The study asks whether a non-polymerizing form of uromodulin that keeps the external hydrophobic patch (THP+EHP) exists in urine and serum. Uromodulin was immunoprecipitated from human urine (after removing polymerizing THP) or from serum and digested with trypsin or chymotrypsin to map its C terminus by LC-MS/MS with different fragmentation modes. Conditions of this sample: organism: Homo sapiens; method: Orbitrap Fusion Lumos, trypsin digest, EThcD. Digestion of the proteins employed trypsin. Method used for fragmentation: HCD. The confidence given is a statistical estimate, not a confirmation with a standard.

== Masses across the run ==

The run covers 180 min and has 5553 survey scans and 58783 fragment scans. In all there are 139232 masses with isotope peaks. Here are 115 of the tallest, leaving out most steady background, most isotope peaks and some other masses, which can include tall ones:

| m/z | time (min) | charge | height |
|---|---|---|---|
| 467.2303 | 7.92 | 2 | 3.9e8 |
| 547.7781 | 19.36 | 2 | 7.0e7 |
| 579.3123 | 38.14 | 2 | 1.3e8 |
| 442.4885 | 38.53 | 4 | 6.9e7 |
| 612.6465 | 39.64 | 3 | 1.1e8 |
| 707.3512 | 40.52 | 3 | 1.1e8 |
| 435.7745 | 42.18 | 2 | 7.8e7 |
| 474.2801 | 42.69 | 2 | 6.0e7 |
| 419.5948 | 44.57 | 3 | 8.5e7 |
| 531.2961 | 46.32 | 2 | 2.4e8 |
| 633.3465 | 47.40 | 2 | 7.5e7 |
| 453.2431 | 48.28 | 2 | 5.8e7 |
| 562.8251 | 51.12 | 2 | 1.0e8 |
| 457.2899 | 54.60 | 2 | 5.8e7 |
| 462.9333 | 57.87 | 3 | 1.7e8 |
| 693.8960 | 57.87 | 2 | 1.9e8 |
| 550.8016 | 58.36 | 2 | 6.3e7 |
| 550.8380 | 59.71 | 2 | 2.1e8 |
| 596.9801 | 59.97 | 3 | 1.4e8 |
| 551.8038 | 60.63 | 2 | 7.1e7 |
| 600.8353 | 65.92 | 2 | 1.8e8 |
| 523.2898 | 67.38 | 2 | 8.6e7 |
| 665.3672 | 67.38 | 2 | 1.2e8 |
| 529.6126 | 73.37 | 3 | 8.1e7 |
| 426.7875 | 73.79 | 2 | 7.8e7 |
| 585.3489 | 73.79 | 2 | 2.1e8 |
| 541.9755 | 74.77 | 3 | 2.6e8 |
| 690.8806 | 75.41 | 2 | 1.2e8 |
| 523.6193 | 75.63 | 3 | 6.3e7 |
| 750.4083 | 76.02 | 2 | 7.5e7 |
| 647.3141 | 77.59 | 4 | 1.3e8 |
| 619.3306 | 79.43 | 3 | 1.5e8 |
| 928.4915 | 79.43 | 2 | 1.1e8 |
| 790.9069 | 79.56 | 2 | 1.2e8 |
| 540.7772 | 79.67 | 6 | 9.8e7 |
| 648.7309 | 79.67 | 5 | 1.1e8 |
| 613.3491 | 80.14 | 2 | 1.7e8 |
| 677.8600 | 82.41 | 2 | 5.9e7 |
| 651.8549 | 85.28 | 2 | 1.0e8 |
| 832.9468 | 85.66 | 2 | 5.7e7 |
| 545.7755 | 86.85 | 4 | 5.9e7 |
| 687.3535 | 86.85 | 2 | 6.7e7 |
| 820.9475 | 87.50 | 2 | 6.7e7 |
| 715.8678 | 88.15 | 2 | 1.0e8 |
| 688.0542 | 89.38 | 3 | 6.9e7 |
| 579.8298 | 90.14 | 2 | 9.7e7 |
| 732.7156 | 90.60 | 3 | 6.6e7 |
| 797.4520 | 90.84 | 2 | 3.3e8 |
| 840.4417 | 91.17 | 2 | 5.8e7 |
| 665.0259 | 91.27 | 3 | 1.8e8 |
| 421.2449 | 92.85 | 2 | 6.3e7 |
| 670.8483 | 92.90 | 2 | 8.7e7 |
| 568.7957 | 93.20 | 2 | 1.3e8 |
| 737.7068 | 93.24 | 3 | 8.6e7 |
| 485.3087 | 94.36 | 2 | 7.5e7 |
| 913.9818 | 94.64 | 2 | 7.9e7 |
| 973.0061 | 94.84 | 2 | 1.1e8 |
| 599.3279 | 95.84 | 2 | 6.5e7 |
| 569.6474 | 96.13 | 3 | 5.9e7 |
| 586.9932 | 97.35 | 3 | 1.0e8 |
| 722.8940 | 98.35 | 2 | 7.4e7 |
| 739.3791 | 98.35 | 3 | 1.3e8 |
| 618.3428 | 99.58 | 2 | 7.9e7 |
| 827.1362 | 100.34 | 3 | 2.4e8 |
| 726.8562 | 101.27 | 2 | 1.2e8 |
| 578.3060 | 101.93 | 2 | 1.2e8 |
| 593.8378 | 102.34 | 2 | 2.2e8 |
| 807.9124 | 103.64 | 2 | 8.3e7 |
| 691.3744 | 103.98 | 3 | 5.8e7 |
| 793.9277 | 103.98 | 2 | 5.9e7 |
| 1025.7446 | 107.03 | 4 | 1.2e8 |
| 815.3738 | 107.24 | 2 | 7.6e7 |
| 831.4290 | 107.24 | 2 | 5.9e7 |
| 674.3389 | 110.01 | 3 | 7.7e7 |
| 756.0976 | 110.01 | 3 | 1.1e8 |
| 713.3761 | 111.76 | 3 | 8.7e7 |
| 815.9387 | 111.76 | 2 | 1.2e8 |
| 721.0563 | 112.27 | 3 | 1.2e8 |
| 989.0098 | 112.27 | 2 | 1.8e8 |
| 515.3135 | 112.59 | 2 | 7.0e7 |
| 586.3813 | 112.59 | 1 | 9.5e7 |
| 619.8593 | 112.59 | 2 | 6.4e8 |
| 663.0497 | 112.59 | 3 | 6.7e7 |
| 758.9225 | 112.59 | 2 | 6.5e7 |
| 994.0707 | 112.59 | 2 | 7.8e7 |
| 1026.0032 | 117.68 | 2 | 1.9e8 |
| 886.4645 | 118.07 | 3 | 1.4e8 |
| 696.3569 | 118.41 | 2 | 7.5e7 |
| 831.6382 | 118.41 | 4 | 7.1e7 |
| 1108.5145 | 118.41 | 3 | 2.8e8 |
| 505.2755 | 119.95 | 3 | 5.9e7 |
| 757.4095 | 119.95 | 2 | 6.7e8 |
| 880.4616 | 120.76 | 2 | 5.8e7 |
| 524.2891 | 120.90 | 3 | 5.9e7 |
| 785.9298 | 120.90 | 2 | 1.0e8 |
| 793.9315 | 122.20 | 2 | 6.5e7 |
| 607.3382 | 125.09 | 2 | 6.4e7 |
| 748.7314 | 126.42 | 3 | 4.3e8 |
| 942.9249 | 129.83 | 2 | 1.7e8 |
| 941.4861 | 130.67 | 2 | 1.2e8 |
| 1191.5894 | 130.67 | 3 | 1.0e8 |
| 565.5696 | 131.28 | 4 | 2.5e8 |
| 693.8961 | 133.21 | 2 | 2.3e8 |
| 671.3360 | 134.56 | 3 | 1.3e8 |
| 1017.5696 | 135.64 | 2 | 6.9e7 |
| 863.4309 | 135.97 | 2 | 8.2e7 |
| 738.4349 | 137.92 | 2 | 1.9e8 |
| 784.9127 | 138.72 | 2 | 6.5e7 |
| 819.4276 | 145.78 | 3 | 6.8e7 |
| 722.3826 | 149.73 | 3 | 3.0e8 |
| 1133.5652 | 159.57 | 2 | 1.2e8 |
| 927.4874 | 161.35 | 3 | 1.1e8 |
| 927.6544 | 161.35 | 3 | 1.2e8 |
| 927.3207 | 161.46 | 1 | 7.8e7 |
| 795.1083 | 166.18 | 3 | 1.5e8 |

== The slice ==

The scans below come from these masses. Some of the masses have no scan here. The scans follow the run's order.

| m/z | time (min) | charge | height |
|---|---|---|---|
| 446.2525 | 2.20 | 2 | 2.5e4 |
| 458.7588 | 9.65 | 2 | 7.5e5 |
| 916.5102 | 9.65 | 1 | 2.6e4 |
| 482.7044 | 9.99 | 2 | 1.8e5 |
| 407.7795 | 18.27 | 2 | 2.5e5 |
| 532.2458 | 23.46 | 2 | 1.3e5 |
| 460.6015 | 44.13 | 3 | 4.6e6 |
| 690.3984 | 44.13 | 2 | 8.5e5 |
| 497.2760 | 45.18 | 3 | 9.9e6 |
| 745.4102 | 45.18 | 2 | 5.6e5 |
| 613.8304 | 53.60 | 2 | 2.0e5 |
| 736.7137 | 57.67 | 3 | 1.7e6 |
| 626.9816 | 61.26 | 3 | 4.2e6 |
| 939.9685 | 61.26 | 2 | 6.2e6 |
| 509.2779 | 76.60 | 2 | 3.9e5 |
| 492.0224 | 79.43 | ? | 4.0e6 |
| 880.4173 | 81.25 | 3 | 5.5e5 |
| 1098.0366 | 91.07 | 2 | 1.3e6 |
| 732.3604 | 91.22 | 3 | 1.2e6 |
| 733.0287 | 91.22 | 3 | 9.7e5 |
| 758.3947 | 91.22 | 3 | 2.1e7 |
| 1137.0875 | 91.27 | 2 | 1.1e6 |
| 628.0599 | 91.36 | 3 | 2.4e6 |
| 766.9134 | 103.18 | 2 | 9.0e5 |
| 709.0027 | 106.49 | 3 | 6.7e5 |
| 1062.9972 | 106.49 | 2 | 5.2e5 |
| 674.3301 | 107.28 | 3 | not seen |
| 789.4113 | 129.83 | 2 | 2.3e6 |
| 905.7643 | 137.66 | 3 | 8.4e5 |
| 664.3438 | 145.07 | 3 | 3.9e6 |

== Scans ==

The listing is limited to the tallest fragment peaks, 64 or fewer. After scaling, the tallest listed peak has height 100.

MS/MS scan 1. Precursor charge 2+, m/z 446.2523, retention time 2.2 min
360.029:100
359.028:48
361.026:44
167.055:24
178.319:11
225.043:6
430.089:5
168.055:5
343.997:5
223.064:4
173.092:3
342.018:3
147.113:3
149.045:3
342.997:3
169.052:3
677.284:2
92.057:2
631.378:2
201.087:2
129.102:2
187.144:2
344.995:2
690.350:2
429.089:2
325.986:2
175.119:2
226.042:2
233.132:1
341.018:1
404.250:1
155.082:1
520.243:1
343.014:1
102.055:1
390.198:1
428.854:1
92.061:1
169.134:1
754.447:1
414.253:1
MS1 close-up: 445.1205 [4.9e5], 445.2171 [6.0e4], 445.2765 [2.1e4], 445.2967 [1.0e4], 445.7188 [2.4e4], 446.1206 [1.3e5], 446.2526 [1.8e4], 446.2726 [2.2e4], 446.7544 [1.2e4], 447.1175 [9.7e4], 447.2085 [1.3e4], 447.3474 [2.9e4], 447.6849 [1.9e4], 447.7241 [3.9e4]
Sequence: unknown

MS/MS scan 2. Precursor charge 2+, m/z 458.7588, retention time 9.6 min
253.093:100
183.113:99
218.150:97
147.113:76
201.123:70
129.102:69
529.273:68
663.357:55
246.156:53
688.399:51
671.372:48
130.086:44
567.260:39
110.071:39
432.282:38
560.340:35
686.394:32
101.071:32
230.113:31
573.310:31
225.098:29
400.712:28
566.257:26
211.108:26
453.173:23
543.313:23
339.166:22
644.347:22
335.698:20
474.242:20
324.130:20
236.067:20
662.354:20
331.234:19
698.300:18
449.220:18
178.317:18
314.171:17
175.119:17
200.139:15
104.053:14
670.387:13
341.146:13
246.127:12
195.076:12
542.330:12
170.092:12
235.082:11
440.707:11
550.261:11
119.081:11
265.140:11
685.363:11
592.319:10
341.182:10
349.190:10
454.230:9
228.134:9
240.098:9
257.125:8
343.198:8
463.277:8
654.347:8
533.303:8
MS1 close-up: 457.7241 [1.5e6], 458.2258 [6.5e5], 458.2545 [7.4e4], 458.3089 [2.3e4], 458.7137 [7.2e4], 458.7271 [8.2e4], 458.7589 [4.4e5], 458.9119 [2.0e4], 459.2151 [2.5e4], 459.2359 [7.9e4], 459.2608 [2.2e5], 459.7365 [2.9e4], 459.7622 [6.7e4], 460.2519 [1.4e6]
Sequence: EVQQTIAK - 0.98
Fragment ions: 147.113: y1 | 218.150: y2 | 331.234: y3 | 432.282: y4 | 560.340: y5 | 688.399: y6 | 129.102: y1-H2O | 130.086: y1-NH3 | 200.139: y2-H2O | 542.330: y5-H2O | 543.313: y5-NH3 | 670.387: y6-H2O | 671.372: y6-NH3 | 335.698: y6-H2O++ | 211.108: b2-H2O | 339.166: b3-H2O | 201.123: a2 | 343.198: internal-QTI | 101.071: Imm-Q
Another precursor seems to contribute: DHAELMAK/2 at m/z 457.72, with 253.093: b2 | 324.130: b3 | 349.190: y3 | 453.173: b4 | 566.257: b5 | 662.354: y6

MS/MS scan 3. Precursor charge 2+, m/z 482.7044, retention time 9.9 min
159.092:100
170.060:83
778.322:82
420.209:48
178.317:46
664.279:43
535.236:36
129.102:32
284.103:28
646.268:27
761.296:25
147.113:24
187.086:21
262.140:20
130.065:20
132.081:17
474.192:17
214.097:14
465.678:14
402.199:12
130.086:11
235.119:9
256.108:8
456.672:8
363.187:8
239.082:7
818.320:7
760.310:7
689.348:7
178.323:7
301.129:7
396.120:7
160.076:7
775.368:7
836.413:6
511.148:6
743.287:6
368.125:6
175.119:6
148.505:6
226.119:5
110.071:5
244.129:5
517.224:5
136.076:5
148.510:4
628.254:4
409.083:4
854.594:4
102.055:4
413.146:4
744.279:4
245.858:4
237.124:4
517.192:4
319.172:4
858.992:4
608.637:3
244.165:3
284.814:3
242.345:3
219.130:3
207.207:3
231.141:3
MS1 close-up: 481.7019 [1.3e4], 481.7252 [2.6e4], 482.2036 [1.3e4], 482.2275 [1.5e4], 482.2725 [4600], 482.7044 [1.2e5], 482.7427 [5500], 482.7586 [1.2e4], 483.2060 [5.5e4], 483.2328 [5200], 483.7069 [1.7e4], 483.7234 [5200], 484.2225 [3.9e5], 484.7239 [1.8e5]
Sequence: WNEDGTDK - 0.99
Fragment ions: 147.113: y1 | 262.140: y2 | 363.187: y3 | 420.209: y4 | 535.236: y5 | 664.279: y6 | 778.322: y7 | 301.129: b2 | 129.102: y1-H2O | 130.086: y1-NH3 | 244.129: y2-H2O | 402.199: y4-H2O | 517.224: y5-H2O | 646.268: y6-H2O | 760.310: y7-H2O | 761.296: y7-NH3 | 284.103: b2-NH3 | 413.146: b3-NH3 | 474.192: prec-NH3++ | 102.055: Imm-E | 159.092: Imm-W

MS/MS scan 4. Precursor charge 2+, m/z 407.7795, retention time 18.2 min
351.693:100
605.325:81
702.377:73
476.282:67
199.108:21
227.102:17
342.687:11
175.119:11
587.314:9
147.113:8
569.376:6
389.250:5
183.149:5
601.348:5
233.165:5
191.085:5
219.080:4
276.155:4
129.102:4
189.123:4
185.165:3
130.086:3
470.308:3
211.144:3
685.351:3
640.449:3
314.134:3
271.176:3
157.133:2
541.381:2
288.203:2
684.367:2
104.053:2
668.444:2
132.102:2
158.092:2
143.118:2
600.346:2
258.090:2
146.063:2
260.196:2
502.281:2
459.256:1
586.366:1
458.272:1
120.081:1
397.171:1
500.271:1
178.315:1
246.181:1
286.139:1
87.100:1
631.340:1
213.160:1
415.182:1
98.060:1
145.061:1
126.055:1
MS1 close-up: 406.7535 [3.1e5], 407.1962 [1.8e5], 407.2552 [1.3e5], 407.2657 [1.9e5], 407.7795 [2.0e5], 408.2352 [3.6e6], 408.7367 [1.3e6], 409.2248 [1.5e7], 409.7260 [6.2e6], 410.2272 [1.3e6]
Sequence: unidentified

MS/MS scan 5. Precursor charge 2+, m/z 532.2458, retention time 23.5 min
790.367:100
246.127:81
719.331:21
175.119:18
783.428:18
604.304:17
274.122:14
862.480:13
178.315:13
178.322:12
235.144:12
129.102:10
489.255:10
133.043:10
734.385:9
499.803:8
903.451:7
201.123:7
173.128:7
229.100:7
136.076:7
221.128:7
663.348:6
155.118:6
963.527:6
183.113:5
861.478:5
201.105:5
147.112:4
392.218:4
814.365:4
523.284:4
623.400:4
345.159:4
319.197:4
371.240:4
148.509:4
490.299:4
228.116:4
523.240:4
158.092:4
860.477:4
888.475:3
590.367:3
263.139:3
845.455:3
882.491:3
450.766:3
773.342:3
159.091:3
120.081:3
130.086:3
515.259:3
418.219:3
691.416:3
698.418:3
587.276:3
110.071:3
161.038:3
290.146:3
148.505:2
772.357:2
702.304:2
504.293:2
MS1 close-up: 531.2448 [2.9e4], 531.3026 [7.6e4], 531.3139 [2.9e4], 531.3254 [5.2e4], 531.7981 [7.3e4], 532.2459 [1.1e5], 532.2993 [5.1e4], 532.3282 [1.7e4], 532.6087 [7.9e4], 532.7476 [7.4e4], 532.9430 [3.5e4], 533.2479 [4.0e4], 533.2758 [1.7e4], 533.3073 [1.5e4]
Sequence: C[+57.0215]IADNSLDR - 0.99
Fragment ions: 175.119: y1 | 290.146: y2 | 604.304: y5 | 719.331: y6 | 790.367: y7 | 903.451: y8 | 274.122: b2 | 345.159: b3 | 158.092: y1-NH3 | 587.276: y5-NH3 | 702.304: y6-NH3 | 772.357: y7-H2O | 773.342: y7-NH3 | 133.043: a1 | 246.127: a2 | 523.240: prec-H2O++ | 173.128: internal-SL-CO | 183.113: internal-SL-H2O | 201.123: internal-SL

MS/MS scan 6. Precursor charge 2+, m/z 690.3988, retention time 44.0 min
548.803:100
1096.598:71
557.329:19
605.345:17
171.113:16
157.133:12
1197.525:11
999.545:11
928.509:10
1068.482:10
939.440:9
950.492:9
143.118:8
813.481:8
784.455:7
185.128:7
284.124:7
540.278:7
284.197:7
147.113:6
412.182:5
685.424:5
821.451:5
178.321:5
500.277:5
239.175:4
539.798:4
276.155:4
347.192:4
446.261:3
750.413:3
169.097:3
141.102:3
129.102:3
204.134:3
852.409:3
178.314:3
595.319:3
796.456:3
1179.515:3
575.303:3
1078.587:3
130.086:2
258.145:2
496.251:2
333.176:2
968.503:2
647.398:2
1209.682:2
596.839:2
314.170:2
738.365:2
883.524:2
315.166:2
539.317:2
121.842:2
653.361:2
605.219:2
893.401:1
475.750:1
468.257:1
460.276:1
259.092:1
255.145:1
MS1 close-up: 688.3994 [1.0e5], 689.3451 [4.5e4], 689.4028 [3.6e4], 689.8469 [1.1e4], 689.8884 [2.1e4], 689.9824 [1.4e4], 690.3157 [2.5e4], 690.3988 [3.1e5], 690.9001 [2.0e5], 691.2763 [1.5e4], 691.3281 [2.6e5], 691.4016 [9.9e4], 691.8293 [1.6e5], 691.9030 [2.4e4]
Sequence: GLLPADQKPLAEK - 0.99
Fragment ions: 147.113: y1 | 276.155: y2 | 347.192: y3 | 460.276: y4 | 557.329: y5 | 685.424: y6 | 813.481: y7 | 928.509: y8 | 999.545: y9 | 500.277: y9++ | 1096.598: y10 | 548.803: y10++ | 1209.682: y11 | 605.345: y11++ | 171.113: b2 | 284.197: b3 | 129.102: y1-H2O | 130.086: y1-NH3 | 258.145: y2-H2O | 539.317: y5-H2O | 796.456: y7-NH3 | 1078.587: y10-H2O | 539.798: y10-H2O++ | 143.118: a2 | 141.102: internal-PA-CO | 169.097: internal-PA | 284.124: internal-PAD | 412.182: internal-PADQ | 540.278: internal-PADQK
Another precursor seems to contribute: ALEESNYELEGK/2 at m/z 691.33, with 185.128: b2 | 204.134: y2 | 314.170: b3 | 333.176: y3 | 446.261: y4 | 575.303: y5 | 738.365: y6 | 852.409: y7 | 939.440: y8 | 1068.482: y9 | 1197.525: y10

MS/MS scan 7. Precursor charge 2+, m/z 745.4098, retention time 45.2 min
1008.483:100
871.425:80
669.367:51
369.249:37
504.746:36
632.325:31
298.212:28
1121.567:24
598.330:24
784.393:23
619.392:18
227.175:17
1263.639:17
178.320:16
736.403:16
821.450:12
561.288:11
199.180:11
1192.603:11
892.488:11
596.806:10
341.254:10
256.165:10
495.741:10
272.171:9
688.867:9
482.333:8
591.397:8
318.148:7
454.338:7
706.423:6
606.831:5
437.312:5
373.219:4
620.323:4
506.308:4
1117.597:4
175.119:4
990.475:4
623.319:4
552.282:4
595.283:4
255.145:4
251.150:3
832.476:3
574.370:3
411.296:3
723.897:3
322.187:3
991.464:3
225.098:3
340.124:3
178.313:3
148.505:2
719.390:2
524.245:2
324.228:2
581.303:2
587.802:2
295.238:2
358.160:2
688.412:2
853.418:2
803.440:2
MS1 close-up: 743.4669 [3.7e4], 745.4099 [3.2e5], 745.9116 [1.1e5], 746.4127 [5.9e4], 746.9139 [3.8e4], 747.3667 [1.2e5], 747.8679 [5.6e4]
Sequence: LLAALHSDAPQTPR - 0.99
Fragment ions: 175.119: y1 | 272.171: y2 | 373.219: y3 | 598.330: y5 | 669.367: y6 | 784.393: y7 | 871.425: y8 | 1008.483: y9 | 504.746: y9++ | 1121.567: y10 | 561.288: y10++ | 1192.603: y11 | 596.806: y11++ | 1263.639: y12 | 632.325: y12++ | 688.867: y13++ | 227.175: b2 | 298.212: b3 | 369.249: b4 | 482.333: b5 | 619.392: b6 | 706.423: b7 | 821.450: b8 | 892.488: b9 | 1117.597: b11 | 255.145: y2-NH3 | 581.303: y5-NH3 | 853.418: y8-H2O | 990.475: y9-H2O | 991.464: y9-NH3 | 495.741: y9-H2O++ | 552.282: y10-H2O++ | 587.802: y11-H2O++ | 623.319: y12-H2O++ | 688.412: b7-H2O | 803.440: b8-H2O | 199.180: a2 | 341.254: a4 | 454.338: a5 | 591.397: a6 | 736.403: prec-H2O++ | 225.098: internal-HS | 251.150: internal-LH | 256.165: internal-LAA | 322.187: internal-ALH | 340.124: internal-HSD

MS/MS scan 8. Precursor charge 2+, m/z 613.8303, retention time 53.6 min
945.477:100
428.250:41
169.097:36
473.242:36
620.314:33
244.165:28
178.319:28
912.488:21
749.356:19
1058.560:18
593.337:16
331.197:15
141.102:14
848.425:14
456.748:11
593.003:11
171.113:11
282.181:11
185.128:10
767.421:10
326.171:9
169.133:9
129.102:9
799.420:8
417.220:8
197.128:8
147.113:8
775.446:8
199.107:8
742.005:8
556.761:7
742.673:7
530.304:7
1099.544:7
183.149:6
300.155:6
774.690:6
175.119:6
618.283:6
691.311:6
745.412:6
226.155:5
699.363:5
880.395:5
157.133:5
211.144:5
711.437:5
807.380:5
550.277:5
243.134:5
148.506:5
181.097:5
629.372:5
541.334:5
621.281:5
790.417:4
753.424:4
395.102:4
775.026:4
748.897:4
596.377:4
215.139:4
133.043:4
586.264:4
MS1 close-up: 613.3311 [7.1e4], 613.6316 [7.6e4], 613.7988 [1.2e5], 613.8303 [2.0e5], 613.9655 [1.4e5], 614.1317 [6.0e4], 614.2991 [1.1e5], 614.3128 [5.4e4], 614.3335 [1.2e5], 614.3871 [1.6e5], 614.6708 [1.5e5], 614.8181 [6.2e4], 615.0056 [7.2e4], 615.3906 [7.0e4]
Sequence: APLPVEPQGYR - 0.99
Fragment ions: 175.119: y1 | 620.314: y5 | 749.356: y6 | 848.425: y7 | 945.477: y8 | 473.242: y8++ | 1058.560: y9 | 169.097: b2 | 282.181: b3 | 141.102: a2 | 326.171: internal-PVE

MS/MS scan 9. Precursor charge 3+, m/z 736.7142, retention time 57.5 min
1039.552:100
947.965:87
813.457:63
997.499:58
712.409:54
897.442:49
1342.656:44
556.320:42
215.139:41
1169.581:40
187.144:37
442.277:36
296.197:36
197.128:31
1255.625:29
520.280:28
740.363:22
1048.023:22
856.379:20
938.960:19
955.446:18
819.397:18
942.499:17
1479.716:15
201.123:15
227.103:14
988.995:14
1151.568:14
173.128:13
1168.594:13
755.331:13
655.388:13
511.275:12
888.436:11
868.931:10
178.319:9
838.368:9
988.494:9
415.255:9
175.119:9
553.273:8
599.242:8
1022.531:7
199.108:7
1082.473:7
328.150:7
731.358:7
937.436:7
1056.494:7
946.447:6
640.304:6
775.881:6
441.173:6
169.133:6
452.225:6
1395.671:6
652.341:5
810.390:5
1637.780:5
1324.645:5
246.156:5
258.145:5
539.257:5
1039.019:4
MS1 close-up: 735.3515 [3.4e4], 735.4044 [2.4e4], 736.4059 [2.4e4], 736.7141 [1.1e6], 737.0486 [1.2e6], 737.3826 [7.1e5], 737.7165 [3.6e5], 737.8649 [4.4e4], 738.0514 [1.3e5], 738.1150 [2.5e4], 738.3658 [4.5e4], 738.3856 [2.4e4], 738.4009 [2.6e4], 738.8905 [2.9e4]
Sequence: LTVTGVSAHSSEPETGVNPVAR - 0.99
Fragment ions: 175.119: y1 | 246.156: y2 | 442.277: y4 | 556.320: y5 | 655.388: y6 | 712.409: y7 | 813.457: y8 | 942.499: y9 | 1039.552: y10 | 520.280: y10++ | 1168.594: y11 | 1255.625: y12 | 1342.656: y13 | 1479.716: y14 | 740.363: y14++ | 775.881: y15++ | 1637.780: y16 | 819.397: y16++ | 868.931: y17++ | 897.442: y18++ | 947.965: y19++ | 997.499: y20++ | 1048.023: y21++ | 215.139: b2 | 415.255: b4 | 1169.581: b12 | 1395.671: b14 | 511.275: y10-H2O++ | 1324.645: y13-H2O | 731.358: y14-H2O++ | 810.390: y16-H2O++ | 888.436: y18-H2O++ | 938.960: y19-H2O++ | 988.494: y20-H2O++ | 988.995: y20-NH3++ | 1039.019: y21-H2O++ | 197.128: b2-H2O | 296.197: b3-H2O | 1022.531: b11-H2O | 1151.568: b12-H2O | 187.144: a2 | 173.128: internal-TV-CO | 199.108: internal-EP-CO | 201.123: internal-TV | 227.103: internal-EP | 258.145: internal-VTG | 328.150: internal-PET | 441.173: internal-HSSE

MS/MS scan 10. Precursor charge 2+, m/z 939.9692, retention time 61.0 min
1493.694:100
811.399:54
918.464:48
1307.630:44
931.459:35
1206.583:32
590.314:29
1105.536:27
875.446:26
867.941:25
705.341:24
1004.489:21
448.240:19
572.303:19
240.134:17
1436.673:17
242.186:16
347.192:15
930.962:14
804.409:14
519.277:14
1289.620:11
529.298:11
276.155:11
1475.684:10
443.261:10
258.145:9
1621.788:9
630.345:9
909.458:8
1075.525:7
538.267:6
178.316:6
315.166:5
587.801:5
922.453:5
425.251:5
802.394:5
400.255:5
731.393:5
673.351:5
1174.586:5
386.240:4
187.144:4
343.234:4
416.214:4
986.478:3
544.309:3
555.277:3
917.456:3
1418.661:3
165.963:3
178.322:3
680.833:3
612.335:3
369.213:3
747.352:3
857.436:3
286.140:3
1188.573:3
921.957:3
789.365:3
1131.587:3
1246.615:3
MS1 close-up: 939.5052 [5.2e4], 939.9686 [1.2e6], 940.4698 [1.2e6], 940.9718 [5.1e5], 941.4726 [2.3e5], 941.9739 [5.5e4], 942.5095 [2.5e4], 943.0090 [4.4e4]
Sequence: [+43.0058]-TLKGETTTEAVDAATAEK - 0.85
Fragment ions: 276.155: y2 | 347.192: y3 | 448.240: y4 | 519.277: y5 | 590.314: y6 | 705.341: y7 | 804.409: y8 | 1105.536: y11 | 1206.583: y12 | 1307.630: y13 | 1436.673: y14 | 1493.694: y15 | 747.352: y15++ | 1621.788: y16 | 811.399: y16++ | 867.941: y17++ | 258.145: b2 | 386.240: b3 | 443.261: b4 | 572.303: b5 | 673.351: b6 | 875.446: b8 | 1004.489: b9 | 1075.525: b10 | 538.267: b10++ | 1174.586: b11 | 587.801: b11++ | 1289.620: b12 | 680.833: b13++ | 802.394: b16++ | 1188.573: y12-H2O | 1418.661: y14-H2O | 1475.684: y15-H2O | 240.134: b2-H2O | 369.213: b3-NH3 | 425.251: b4-H2O | 555.277: b5-NH3 | 857.436: b8-H2O | 986.478: b9-H2O | 544.309: a5 | 930.962: prec-H2O++ | 931.459: prec-NH3++ | 242.186: internal-LK | 286.140: internal-AVD | 315.166: internal-KGE | 416.214: internal-KGET

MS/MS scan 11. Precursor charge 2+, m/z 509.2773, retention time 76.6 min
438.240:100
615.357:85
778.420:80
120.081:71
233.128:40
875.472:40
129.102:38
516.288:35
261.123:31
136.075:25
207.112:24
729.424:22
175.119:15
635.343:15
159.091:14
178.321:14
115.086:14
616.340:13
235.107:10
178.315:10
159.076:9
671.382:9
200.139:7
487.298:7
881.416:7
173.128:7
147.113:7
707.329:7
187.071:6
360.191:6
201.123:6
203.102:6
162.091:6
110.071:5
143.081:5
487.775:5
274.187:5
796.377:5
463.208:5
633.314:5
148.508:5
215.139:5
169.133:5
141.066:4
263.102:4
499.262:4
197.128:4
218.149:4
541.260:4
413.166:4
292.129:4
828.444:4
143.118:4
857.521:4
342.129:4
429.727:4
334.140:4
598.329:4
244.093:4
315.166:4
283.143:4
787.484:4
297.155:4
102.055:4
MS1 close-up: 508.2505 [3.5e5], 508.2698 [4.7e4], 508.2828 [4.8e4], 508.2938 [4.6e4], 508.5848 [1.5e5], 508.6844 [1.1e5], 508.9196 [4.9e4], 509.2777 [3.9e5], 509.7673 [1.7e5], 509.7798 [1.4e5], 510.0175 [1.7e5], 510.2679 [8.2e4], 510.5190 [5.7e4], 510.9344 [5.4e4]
Sequence: no peptide assigned

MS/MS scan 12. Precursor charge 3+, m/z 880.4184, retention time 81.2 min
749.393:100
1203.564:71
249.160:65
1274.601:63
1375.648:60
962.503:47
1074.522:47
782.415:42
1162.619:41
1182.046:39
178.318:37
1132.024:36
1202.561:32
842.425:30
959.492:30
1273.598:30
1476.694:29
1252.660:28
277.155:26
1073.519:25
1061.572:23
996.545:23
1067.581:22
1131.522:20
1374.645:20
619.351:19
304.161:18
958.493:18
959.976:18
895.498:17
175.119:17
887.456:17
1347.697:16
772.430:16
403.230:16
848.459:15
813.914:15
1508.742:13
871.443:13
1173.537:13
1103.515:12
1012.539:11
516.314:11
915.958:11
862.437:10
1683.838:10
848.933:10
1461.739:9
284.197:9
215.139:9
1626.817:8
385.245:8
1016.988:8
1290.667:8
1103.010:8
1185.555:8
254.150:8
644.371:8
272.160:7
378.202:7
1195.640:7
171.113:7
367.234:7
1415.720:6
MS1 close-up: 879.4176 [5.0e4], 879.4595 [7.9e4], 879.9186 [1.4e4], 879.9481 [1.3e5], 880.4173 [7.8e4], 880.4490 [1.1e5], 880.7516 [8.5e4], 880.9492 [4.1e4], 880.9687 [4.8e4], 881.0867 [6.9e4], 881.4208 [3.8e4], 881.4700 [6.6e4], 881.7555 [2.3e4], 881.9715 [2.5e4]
Sequence: YLTGGDDSFGPNYGQATIYTNTRK - 0.99
Fragment ions: 619.351: y5 | 782.415: y6 | 895.498: y7 | 996.545: y8 | 1067.581: y9 | 1195.640: y10 | 1252.660: y11 | 1415.720: y12 | 1626.817: y14 | 813.914: y14++ | 1683.838: y15 | 842.425: y15++ | 915.958: y16++ | 1016.988: y18++ | 1103.010: y20++ | 1131.522: y21++ | 1182.046: y22++ | 277.155: b2 | 378.202: b3 | 1173.537: y22-NH3++ | 249.160: a2 | 254.150: internal-LTG-H2O | 272.160: internal-LTG | 1103.515: y20++ isotope | 1132.024: y21++ isotope

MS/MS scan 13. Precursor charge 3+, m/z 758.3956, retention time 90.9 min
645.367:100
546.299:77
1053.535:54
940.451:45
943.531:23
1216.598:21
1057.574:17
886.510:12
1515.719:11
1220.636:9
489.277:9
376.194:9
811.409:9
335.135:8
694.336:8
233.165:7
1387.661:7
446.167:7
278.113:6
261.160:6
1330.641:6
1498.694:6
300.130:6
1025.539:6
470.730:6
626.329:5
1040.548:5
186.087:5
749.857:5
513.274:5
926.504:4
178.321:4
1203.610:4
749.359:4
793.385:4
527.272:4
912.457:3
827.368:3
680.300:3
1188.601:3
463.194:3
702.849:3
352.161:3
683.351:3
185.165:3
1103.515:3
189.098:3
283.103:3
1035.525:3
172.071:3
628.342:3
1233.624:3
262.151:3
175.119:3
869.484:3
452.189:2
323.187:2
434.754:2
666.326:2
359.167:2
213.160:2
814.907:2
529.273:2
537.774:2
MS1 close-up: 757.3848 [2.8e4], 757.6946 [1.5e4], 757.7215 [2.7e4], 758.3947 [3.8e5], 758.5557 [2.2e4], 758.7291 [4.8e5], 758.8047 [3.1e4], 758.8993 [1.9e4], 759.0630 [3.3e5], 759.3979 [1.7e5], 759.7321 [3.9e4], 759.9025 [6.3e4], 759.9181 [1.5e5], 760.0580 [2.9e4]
Sequence: LFVEHGQEIYNGQIVGLNSR - 0.99
Fragment ions: 175.119: y1 | 262.151: y2 | 376.194: y3 | 546.299: y5 | 645.367: y6 | 323.187: y6++ | 886.510: y8 | 943.531: y9 | 1057.574: y10 | 1220.636: y11 | 261.160: b2 | 626.329: b5 | 683.351: b6 | 811.409: b7 | 940.451: b8 | 470.730: b8++ | 1053.535: b9 | 527.272: b9++ | 1216.598: b10 | 1330.641: b11 | 1387.661: b12 | 694.336: b12++ | 1515.719: b13 | 814.907: b14++ | 359.167: y3-NH3 | 529.273: y5-NH3 | 628.342: y6-NH3 | 869.484: y8-NH3 | 434.754: y8-H2O++ | 926.504: y9-NH3 | 1040.548: y10-NH3 | 1203.610: y11-NH3 | 1035.525: b9-H2O | 1498.694: b13-NH3 | 749.359: b13-H2O++ | 749.857: b13-NH3++ | 233.165: a2 | 912.457: a8 | 1025.539: a9 | 1188.601: a10 | 172.071: internal-NG | 185.165: internal-IV-CO | 186.087: internal-GQ | 213.160: internal-IV | 278.113: internal-YN | 300.130: internal-NGQ | 335.135: internal-YNG | 452.189: internal-EHGQ | 463.194: internal-YNGQ

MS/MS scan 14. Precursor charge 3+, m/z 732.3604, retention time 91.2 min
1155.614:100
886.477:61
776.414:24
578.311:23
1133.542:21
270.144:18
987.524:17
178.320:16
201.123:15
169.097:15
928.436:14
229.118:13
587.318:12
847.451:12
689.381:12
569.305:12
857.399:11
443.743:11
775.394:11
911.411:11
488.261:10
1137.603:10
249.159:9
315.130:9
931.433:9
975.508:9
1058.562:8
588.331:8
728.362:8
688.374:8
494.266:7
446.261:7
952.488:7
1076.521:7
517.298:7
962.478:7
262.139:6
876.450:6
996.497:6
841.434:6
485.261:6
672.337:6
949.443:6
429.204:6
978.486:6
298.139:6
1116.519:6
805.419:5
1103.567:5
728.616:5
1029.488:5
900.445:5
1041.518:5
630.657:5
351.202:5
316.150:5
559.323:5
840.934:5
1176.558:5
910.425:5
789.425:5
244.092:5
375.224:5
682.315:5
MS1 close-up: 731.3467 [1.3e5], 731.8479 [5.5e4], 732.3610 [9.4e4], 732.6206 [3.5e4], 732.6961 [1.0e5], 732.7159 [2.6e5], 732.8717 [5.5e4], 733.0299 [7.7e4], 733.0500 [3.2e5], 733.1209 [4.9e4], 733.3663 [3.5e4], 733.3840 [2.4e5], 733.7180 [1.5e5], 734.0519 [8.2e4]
Sequence: IYGPGVTC[+57.0215]TIGNDASTAAALDK - 0.99
Fragment ions: 262.139: y2 | 375.224: y3 | 446.261: y4 | 517.298: y5 | 588.331: y6 | 689.381: y7 | 776.414: y8 | 847.451: y9 | 962.478: y10 | 1076.521: y11 | 1133.542: y12 | 587.318: b6 | 949.443: b9 | 1116.519: y12-NH3 | 569.305: b6-H2O | 249.159: a2 | 559.323: a6
Another precursor seems to contribute: VESLNANEAIPATPTSIHFGK/3 at m/z 732.71, with 229.118: b2 | 316.150: b3 | 351.202: y3 | 488.261: y4 | 688.374: y6 | 789.425: y7 | 857.399: b8 | 886.477: y8 | 928.436: b9 | 987.524: y9 | 1041.518: b10 | 1058.562: y10 | 1155.614: y11

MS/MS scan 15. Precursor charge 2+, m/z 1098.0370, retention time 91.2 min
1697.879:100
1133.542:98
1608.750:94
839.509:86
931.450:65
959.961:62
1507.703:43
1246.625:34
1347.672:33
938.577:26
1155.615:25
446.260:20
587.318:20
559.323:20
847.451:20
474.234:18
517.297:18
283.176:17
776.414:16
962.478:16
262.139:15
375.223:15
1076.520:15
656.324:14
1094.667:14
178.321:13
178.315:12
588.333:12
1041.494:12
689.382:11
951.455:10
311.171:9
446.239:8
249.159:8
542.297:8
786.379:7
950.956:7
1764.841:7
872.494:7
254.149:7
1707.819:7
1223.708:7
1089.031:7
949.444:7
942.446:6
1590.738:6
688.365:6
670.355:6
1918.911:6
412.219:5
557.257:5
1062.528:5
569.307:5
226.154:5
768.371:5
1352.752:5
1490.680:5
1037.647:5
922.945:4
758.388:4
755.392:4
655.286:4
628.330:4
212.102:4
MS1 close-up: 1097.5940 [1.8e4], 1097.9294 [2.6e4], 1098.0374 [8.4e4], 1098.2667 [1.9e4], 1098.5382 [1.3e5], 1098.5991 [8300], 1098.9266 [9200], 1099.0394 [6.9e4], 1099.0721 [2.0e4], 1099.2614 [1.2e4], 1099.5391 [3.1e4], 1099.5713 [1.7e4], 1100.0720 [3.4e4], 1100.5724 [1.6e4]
Same neutral mass as scan 14, in a different charge state and at about the same time. Shared peaks include that scan's y5, y6, y7, y8, y9, y10, y11 and y12.
Sequence: IYGPGVTC[+57.0215]TIGNDASTAAALDK - 0.99
Fragment ions: 262.139: y2 | 375.223: y3 | 446.260: y4 | 517.297: y5 | 588.333: y6 | 689.382: y7 | 776.414: y8 | 847.451: y9 | 962.478: y10 | 1076.520: y11 | 1133.542: y12 | 1246.625: y13 | 1347.672: y14 | 1507.703: y15 | 1608.750: y16 | 1707.819: y17 | 1764.841: y18 | 931.450: y19++ | 1918.911: y20 | 959.961: y20++ | 1041.494: y21++ | 587.318: b6 | 688.365: b7 | 949.444: b9 | 1062.528: b10 | 1490.680: y15-NH3 | 922.945: y19-NH3++ | 950.956: y20-H2O++ | 951.455: y20-NH3++ | 569.307: b6-H2O | 670.355: b7-H2O | 249.159: a2 | 559.323: a6 | 1089.031: prec-H2O++ | 212.102: internal-GPG | 254.149: internal-PGV | 311.171: internal-GPGV

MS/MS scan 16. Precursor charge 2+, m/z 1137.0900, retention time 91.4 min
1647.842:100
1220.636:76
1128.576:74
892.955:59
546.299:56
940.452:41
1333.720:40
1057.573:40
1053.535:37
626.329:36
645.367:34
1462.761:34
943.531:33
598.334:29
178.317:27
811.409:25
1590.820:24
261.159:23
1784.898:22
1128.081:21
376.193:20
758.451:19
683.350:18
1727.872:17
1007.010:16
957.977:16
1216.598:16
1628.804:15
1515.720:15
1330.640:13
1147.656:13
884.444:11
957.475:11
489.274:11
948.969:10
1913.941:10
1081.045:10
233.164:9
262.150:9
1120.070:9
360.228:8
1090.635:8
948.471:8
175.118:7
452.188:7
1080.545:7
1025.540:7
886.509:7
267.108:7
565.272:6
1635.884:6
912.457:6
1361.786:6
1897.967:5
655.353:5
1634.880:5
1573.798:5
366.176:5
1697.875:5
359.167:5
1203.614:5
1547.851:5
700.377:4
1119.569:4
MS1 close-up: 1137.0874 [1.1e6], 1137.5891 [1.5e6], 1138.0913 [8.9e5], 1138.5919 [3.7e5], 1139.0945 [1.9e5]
Same neutral mass as scan 13, in a different charge state and at about the same time. Shared peaks include that scan's y2, y3, y5, y6, y8, y9, y10 and y11.
Sequence: LFVEHGQEIYNGQIVGLNSR - 0.99
Fragment ions: 175.118: y1 | 262.150: y2 | 376.193: y3 | 546.299: y5 | 645.367: y6 | 758.451: y7 | 886.509: y8 | 943.531: y9 | 1057.573: y10 | 1220.636: y11 | 1333.720: y12 | 1462.761: y13 | 1590.820: y14 | 1647.842: y15 | 1913.941: y17 | 957.475: y17++ | 1007.010: y18++ | 1080.545: y19++ | 261.159: b2 | 360.228: b3 | 489.274: b4 | 626.329: b5 | 683.350: b6 | 811.409: b7 | 940.452: b8 | 1053.535: b9 | 1216.598: b10 | 1330.640: b11 | 1515.720: b13 | 1628.804: b14 | 1727.872: b15 | 1784.898: b16 | 892.955: b16++ | 1897.967: b17 | 359.167: y3-NH3 | 1203.614: y11-NH3 | 1573.798: y14-NH3 | 948.471: y17-H2O++ | 948.969: y17-NH3++ | 884.444: b16-NH3++ | 233.164: a2 | 598.334: a5 | 655.353: a6 | 912.457: a8 | 1025.540: a9 | 1128.081: prec-H2O++ | 1128.576: prec-NH3++ | 267.108: internal-EH | 366.176: internal-VEH | 452.188: internal-EHGQ | 957.977: y17++ isotope | 1081.045: y19++ isotope

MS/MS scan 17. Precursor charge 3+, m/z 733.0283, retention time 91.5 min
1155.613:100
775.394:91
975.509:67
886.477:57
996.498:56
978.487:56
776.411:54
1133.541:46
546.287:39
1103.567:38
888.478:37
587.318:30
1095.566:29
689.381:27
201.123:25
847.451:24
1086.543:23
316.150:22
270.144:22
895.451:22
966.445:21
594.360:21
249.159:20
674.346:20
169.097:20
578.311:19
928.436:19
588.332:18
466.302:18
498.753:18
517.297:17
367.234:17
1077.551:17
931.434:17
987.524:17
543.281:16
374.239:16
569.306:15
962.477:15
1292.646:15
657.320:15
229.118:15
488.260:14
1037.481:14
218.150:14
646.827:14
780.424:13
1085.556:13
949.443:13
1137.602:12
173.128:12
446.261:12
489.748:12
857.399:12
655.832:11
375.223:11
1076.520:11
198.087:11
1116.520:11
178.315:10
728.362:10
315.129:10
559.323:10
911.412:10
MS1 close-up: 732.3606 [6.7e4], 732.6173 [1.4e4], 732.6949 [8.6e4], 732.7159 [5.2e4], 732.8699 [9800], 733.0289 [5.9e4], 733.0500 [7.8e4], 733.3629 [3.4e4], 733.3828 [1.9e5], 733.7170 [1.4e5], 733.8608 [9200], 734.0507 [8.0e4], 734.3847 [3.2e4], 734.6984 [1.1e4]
Sequence: IYGPGVTC[+57.0215]TIGNDASTAAALDK with an M+2 precursor - 0.99
Fragment ions: 375.223: y3 | 446.261: y4 | 517.297: y5 | 588.332: y6 | 689.381: y7 | 776.411: y8 | 847.451: y9 | 962.477: y10 | 1076.520: y11 | 1133.541: y12 | 674.346: y14++ | 587.318: b6 | 949.443: b9 | 1116.520: y12-NH3 | 569.306: b6-H2O | 249.159: a2 | 559.323: a6

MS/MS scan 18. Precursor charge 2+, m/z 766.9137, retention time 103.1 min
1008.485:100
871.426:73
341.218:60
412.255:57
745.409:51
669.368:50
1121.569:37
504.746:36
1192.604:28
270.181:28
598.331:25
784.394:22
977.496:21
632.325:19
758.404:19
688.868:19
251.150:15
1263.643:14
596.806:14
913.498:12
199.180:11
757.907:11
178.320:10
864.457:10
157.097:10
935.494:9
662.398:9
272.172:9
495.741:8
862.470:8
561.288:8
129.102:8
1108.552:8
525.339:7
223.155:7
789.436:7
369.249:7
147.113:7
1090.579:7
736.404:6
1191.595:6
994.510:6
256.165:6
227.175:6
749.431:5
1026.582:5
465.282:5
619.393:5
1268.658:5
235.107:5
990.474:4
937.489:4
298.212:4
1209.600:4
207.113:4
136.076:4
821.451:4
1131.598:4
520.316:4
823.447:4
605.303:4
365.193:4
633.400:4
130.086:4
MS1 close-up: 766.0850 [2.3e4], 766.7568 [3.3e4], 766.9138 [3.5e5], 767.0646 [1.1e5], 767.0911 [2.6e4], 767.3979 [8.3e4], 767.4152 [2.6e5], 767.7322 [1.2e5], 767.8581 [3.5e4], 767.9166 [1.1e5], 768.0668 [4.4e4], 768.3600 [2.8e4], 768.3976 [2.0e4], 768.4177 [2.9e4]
Against scan 7, this peptide measures about 43.01 Da heavier. Recurring here: that scan's y9++, y10, y10++, y11, y11++, y12, y12++ and y13++. Shifted by that mass: scan 7's b2 to 270.181, b3 to 341.218, b4 to 412.255, b5 to 525.339, b6 to 662.398.
Sequence: [+43.0058]-LLAALHSDAPQTPR - 0.85
Fragment ions: 272.172: y2 | 598.331: y5 | 669.368: y6 | 784.394: y7 | 871.426: y8 | 1008.485: y9 | 504.746: y9++ | 1121.569: y10 | 561.288: y10++ | 1192.604: y11 | 596.806: y11++ | 1263.643: y12 | 632.325: y12++ | 688.868: y13++ | 157.097: b1 | 270.181: b2 | 341.218: b3 | 412.255: b4 | 525.339: b5 | 662.398: b6 | 749.431: b7 | 864.457: b8 | 935.494: b9 | 990.474: y9-H2O | 495.741: y9-H2O++ | 129.102: a1 | 757.907: prec-H2O++ | 758.404: prec-NH3++ | 223.155: internal-LH-CO | 251.150: internal-LH | 256.165: internal-LAA | 369.249: internal-LAAL

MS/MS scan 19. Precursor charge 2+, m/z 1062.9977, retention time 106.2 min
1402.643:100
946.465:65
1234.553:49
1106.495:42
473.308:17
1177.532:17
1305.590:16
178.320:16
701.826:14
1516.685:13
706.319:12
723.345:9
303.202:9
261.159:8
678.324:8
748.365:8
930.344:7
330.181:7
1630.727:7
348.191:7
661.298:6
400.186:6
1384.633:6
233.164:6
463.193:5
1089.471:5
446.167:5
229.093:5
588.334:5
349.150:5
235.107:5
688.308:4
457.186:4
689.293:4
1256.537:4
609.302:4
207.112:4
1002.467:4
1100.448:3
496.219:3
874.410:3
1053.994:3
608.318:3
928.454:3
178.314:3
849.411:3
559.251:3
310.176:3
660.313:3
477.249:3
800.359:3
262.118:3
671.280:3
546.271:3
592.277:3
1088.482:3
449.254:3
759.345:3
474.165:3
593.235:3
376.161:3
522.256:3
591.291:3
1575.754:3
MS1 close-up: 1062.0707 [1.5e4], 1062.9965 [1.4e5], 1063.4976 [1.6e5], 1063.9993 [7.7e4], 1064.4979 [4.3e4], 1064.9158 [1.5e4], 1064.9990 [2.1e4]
Sequence: LFSFNNPAGAC[+57.0215]PTC[+57.0215]DGLGVK - 0.99
Fragment ions: 303.202: y3 | 473.308: y5 | 588.334: y6 | 748.365: y7 | 849.411: y8 | 946.465: y9 | 1106.495: y10 | 1177.532: y11 | 1234.553: y12 | 1305.590: y13 | 1402.643: y14 | 701.826: y14++ | 1516.685: y15 | 1630.727: y16 | 261.159: b2 | 348.191: b3 | 609.302: b5 | 723.345: b6 | 928.454: y9-H2O | 1088.482: y10-H2O | 1089.471: y10-NH3 | 1384.633: y14-H2O | 330.181: b3-H2O | 477.249: b4-H2O | 591.291: b5-H2O | 592.277: b5-NH3 | 706.319: b6-NH3 | 874.410: b8-NH3 | 1002.467: b10-NH3 | 233.164: a2 | 1053.994: prec-H2O++ | 207.112: internal-FS-CO | 229.093: internal-NN | 235.107: internal-FS | 262.118: internal-FN | 349.150: internal-SFN | 376.161: internal-FNN | 446.167: internal-C[+57.0215]DGL | 457.186: internal-PAGAC[+57.0215] | 463.193: internal-SFNN | 474.165: internal-PTC[+57.0215]D | 496.219: internal-FSFN

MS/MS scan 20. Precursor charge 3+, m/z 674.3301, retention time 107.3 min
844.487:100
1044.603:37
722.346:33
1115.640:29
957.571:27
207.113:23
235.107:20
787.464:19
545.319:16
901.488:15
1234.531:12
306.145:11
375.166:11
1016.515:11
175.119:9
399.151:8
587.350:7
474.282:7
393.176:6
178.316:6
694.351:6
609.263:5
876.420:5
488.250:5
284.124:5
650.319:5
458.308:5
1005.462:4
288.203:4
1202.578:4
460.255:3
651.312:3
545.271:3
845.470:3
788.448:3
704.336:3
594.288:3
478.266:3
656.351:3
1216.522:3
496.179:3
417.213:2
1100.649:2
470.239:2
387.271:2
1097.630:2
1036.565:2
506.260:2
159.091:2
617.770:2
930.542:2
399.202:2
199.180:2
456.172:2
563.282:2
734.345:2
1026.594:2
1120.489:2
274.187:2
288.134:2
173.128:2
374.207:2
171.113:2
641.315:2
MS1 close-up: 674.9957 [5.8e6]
Sequence: LLDHDGAPGEDGGIEAWLR - 0.99
Fragment ions: 175.119: y1 | 288.203: y2 | 474.282: y3 | 545.319: y4 | 901.488: y8 | 1016.515: y9 | 1202.578: y11 | 650.319: y12++ | 594.288: b5 | 651.312: b6 | 722.346: b7 | 876.420: b9 | 1005.462: b10 | 1120.489: b11 | 1234.531: b13 | 617.770: b13++ | 656.351: y5-H2O | 641.315: y12-H2O++ | 704.336: b7-H2O | 1216.522: b13-H2O | 199.180: a2 | 694.351: a7 | 284.124: internal-PGE | 399.151: internal-PGED | 456.172: internal-PGEDG | 159.091: Imm-W

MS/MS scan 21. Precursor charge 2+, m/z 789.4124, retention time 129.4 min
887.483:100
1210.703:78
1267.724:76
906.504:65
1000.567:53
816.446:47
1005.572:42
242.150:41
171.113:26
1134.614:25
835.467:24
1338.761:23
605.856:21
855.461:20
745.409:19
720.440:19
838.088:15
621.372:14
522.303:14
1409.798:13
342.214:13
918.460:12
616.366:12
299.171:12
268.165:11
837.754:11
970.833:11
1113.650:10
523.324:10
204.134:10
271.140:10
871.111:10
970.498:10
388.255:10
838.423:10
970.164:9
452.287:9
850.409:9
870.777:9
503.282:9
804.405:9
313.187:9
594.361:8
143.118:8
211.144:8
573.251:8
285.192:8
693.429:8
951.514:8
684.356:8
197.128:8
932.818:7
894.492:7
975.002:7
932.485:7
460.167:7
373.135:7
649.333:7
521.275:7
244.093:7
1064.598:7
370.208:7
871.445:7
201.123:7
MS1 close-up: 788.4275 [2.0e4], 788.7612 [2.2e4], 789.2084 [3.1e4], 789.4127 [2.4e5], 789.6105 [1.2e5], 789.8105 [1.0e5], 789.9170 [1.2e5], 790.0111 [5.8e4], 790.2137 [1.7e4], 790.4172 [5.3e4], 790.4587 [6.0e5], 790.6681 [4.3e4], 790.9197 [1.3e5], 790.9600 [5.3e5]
Sequence: LSDQEVADVVSFIR - 0.99
Fragment ions: 522.303: y4 | 621.372: y5 | 720.440: y6 | 835.467: y7 | 906.504: y8 | 1005.572: y9 | 1134.614: y10 | 201.123: b2 | 573.251: b5 | 373.135: internal-DQE | 460.167: internal-SDQE

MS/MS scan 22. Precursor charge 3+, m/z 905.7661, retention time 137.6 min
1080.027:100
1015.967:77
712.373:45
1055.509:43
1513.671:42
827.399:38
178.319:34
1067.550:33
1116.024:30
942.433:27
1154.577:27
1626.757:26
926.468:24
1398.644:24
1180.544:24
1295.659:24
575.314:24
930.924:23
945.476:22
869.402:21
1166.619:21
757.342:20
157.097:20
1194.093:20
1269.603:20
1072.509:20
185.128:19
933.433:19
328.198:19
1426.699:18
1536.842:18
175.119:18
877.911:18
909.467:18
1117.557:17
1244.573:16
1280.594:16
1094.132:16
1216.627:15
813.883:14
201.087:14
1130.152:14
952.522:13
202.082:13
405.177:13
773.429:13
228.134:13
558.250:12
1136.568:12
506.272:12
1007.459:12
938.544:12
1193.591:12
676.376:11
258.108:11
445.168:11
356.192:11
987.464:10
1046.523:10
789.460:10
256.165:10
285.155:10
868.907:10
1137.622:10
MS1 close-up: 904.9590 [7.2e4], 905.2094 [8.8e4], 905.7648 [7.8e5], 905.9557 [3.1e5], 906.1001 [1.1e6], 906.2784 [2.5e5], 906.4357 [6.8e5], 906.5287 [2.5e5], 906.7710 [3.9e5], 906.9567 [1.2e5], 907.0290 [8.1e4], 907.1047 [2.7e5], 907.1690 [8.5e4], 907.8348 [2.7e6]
Sequence: GVAGAESIFEQLDEDVEVDHGTIER - 0.50 / GVAGAESIFEQLDEDVEVDHGTLER - 0.50
Fragment ions (first sequence): 175.119: y1 | 575.314: y5 | 712.373: y6 | 827.399: y7 | 926.468: y8 | 1055.509: y9 | 1154.577: y10 | 1269.603: y11 | 1398.644: y12 | 1513.671: y13 | 757.342: y13++ | 1626.757: y14 | 813.883: y14++ | 877.911: y15++ | 942.433: y16++ | 1015.967: y17++ | 1072.509: y18++ | 1116.024: y19++ | 1180.544: y20++ | 1244.573: y22++ | 157.097: b2 | 228.134: b3 | 285.155: b4 | 356.192: b5 | 1136.568: y10-H2O | 868.907: y15-H2O++ | 869.402: y15-NH3++ | 933.433: y16-H2O++ | 1007.459: y17-NH3++ | 328.198: a5 | 201.087: internal-AE | 258.108: internal-EQ | 405.177: internal-FEQ
Another precursor seems to contribute: NSENLPEDQRFDLNVGDIAEVWR/3 at m/z 906.10, with 202.082: b2 | 445.168: b4 | 558.250: b5 | 773.429: y6 | 945.476: y8

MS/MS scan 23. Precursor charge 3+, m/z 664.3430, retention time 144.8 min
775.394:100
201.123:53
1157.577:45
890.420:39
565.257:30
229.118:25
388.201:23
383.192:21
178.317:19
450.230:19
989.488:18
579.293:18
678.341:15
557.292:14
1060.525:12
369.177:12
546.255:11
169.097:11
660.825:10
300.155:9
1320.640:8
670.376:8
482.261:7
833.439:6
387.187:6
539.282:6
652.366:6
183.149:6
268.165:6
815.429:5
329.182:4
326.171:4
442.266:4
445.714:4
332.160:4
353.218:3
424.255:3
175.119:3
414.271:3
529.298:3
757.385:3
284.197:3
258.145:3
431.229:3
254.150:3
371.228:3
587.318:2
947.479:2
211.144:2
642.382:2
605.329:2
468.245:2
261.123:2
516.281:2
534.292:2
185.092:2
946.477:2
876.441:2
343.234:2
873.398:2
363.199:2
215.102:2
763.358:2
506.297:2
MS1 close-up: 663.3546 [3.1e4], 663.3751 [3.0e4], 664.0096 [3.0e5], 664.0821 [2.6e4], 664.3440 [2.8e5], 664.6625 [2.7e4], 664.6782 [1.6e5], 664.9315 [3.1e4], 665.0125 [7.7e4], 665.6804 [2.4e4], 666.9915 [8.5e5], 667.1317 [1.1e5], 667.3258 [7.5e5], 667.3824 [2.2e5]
Sequence: unknown
A peptide near this m/z would explain some peaks: DIASLGIYPAVDPLDSTSR/3 at m/z 664.01, with 175.119: y1 | 229.118: b2 | 300.155: b3 | 363.199: y3 | 387.187: b4 | 450.230: y4 | 557.292: b6 | 565.257: y5 | 670.376: b7 | 678.341: y6 | 775.394: y7 | 833.439: b8 | 890.420: y8 | 989.488: y9 | 1060.525: y10 | 1157.577: y11 | 1320.640: y12

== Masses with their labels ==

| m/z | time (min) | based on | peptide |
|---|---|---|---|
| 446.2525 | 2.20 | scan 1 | not assigned |
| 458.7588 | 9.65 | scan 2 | EVQQTIAK |
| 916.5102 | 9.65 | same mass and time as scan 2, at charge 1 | EVQQTIAK |
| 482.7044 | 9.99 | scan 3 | WNEDGTDK |
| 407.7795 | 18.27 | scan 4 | not assigned |
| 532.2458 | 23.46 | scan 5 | C[+57.0215]IADNSLDR |
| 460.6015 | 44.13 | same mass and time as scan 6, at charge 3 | GLLPADQKPLAEK |
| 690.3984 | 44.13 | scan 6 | GLLPADQKPLAEK |
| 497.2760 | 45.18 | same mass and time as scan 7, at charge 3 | LLAALHSDAPQTPR |
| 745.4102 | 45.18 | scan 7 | LLAALHSDAPQTPR |
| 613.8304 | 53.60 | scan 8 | APLPVEPQGYR |
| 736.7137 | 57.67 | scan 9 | LTVTGVSAHSSEPETGVNPVAR |
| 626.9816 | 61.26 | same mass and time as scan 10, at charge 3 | [+43.0058]-TLKGETTTEAVDAATAEK |
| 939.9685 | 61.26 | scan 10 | [+43.0058]-TLKGETTTEAVDAATAEK |
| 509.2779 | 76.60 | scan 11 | not assigned |
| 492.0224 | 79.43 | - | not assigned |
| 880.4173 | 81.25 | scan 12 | YLTGGDDSFGPNYGQATIYTNTRK |
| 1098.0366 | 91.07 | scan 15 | IYGPGVTC[+57.0215]TIGNDASTAAALDK |
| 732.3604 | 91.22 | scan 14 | IYGPGVTC[+57.0215]TIGNDASTAAALDK |
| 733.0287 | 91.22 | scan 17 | IYGPGVTC[+57.0215]TIGNDASTAAALDK with an M+2 precursor |
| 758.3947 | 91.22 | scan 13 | LFVEHGQEIYNGQIVGLNSR |
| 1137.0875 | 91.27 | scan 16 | LFVEHGQEIYNGQIVGLNSR |
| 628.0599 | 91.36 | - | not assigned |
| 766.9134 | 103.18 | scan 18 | [+43.0058]-LLAALHSDAPQTPR |
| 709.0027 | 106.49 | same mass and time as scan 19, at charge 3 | LFSFNNPAGAC[+57.0215]PTC[+57.0215]DGLGVK |
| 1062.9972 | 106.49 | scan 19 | LFSFNNPAGAC[+57.0215]PTC[+57.0215]DGLGVK |
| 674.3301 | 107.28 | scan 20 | LLDHDGAPGEDGGIEAWLR |
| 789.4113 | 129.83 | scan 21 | LSDQEVADVVSFIR |
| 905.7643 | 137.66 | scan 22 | GVAGAESIFEQLDEDVEVDHGTIER (I or L uncertain) |
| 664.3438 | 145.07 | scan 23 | not assigned |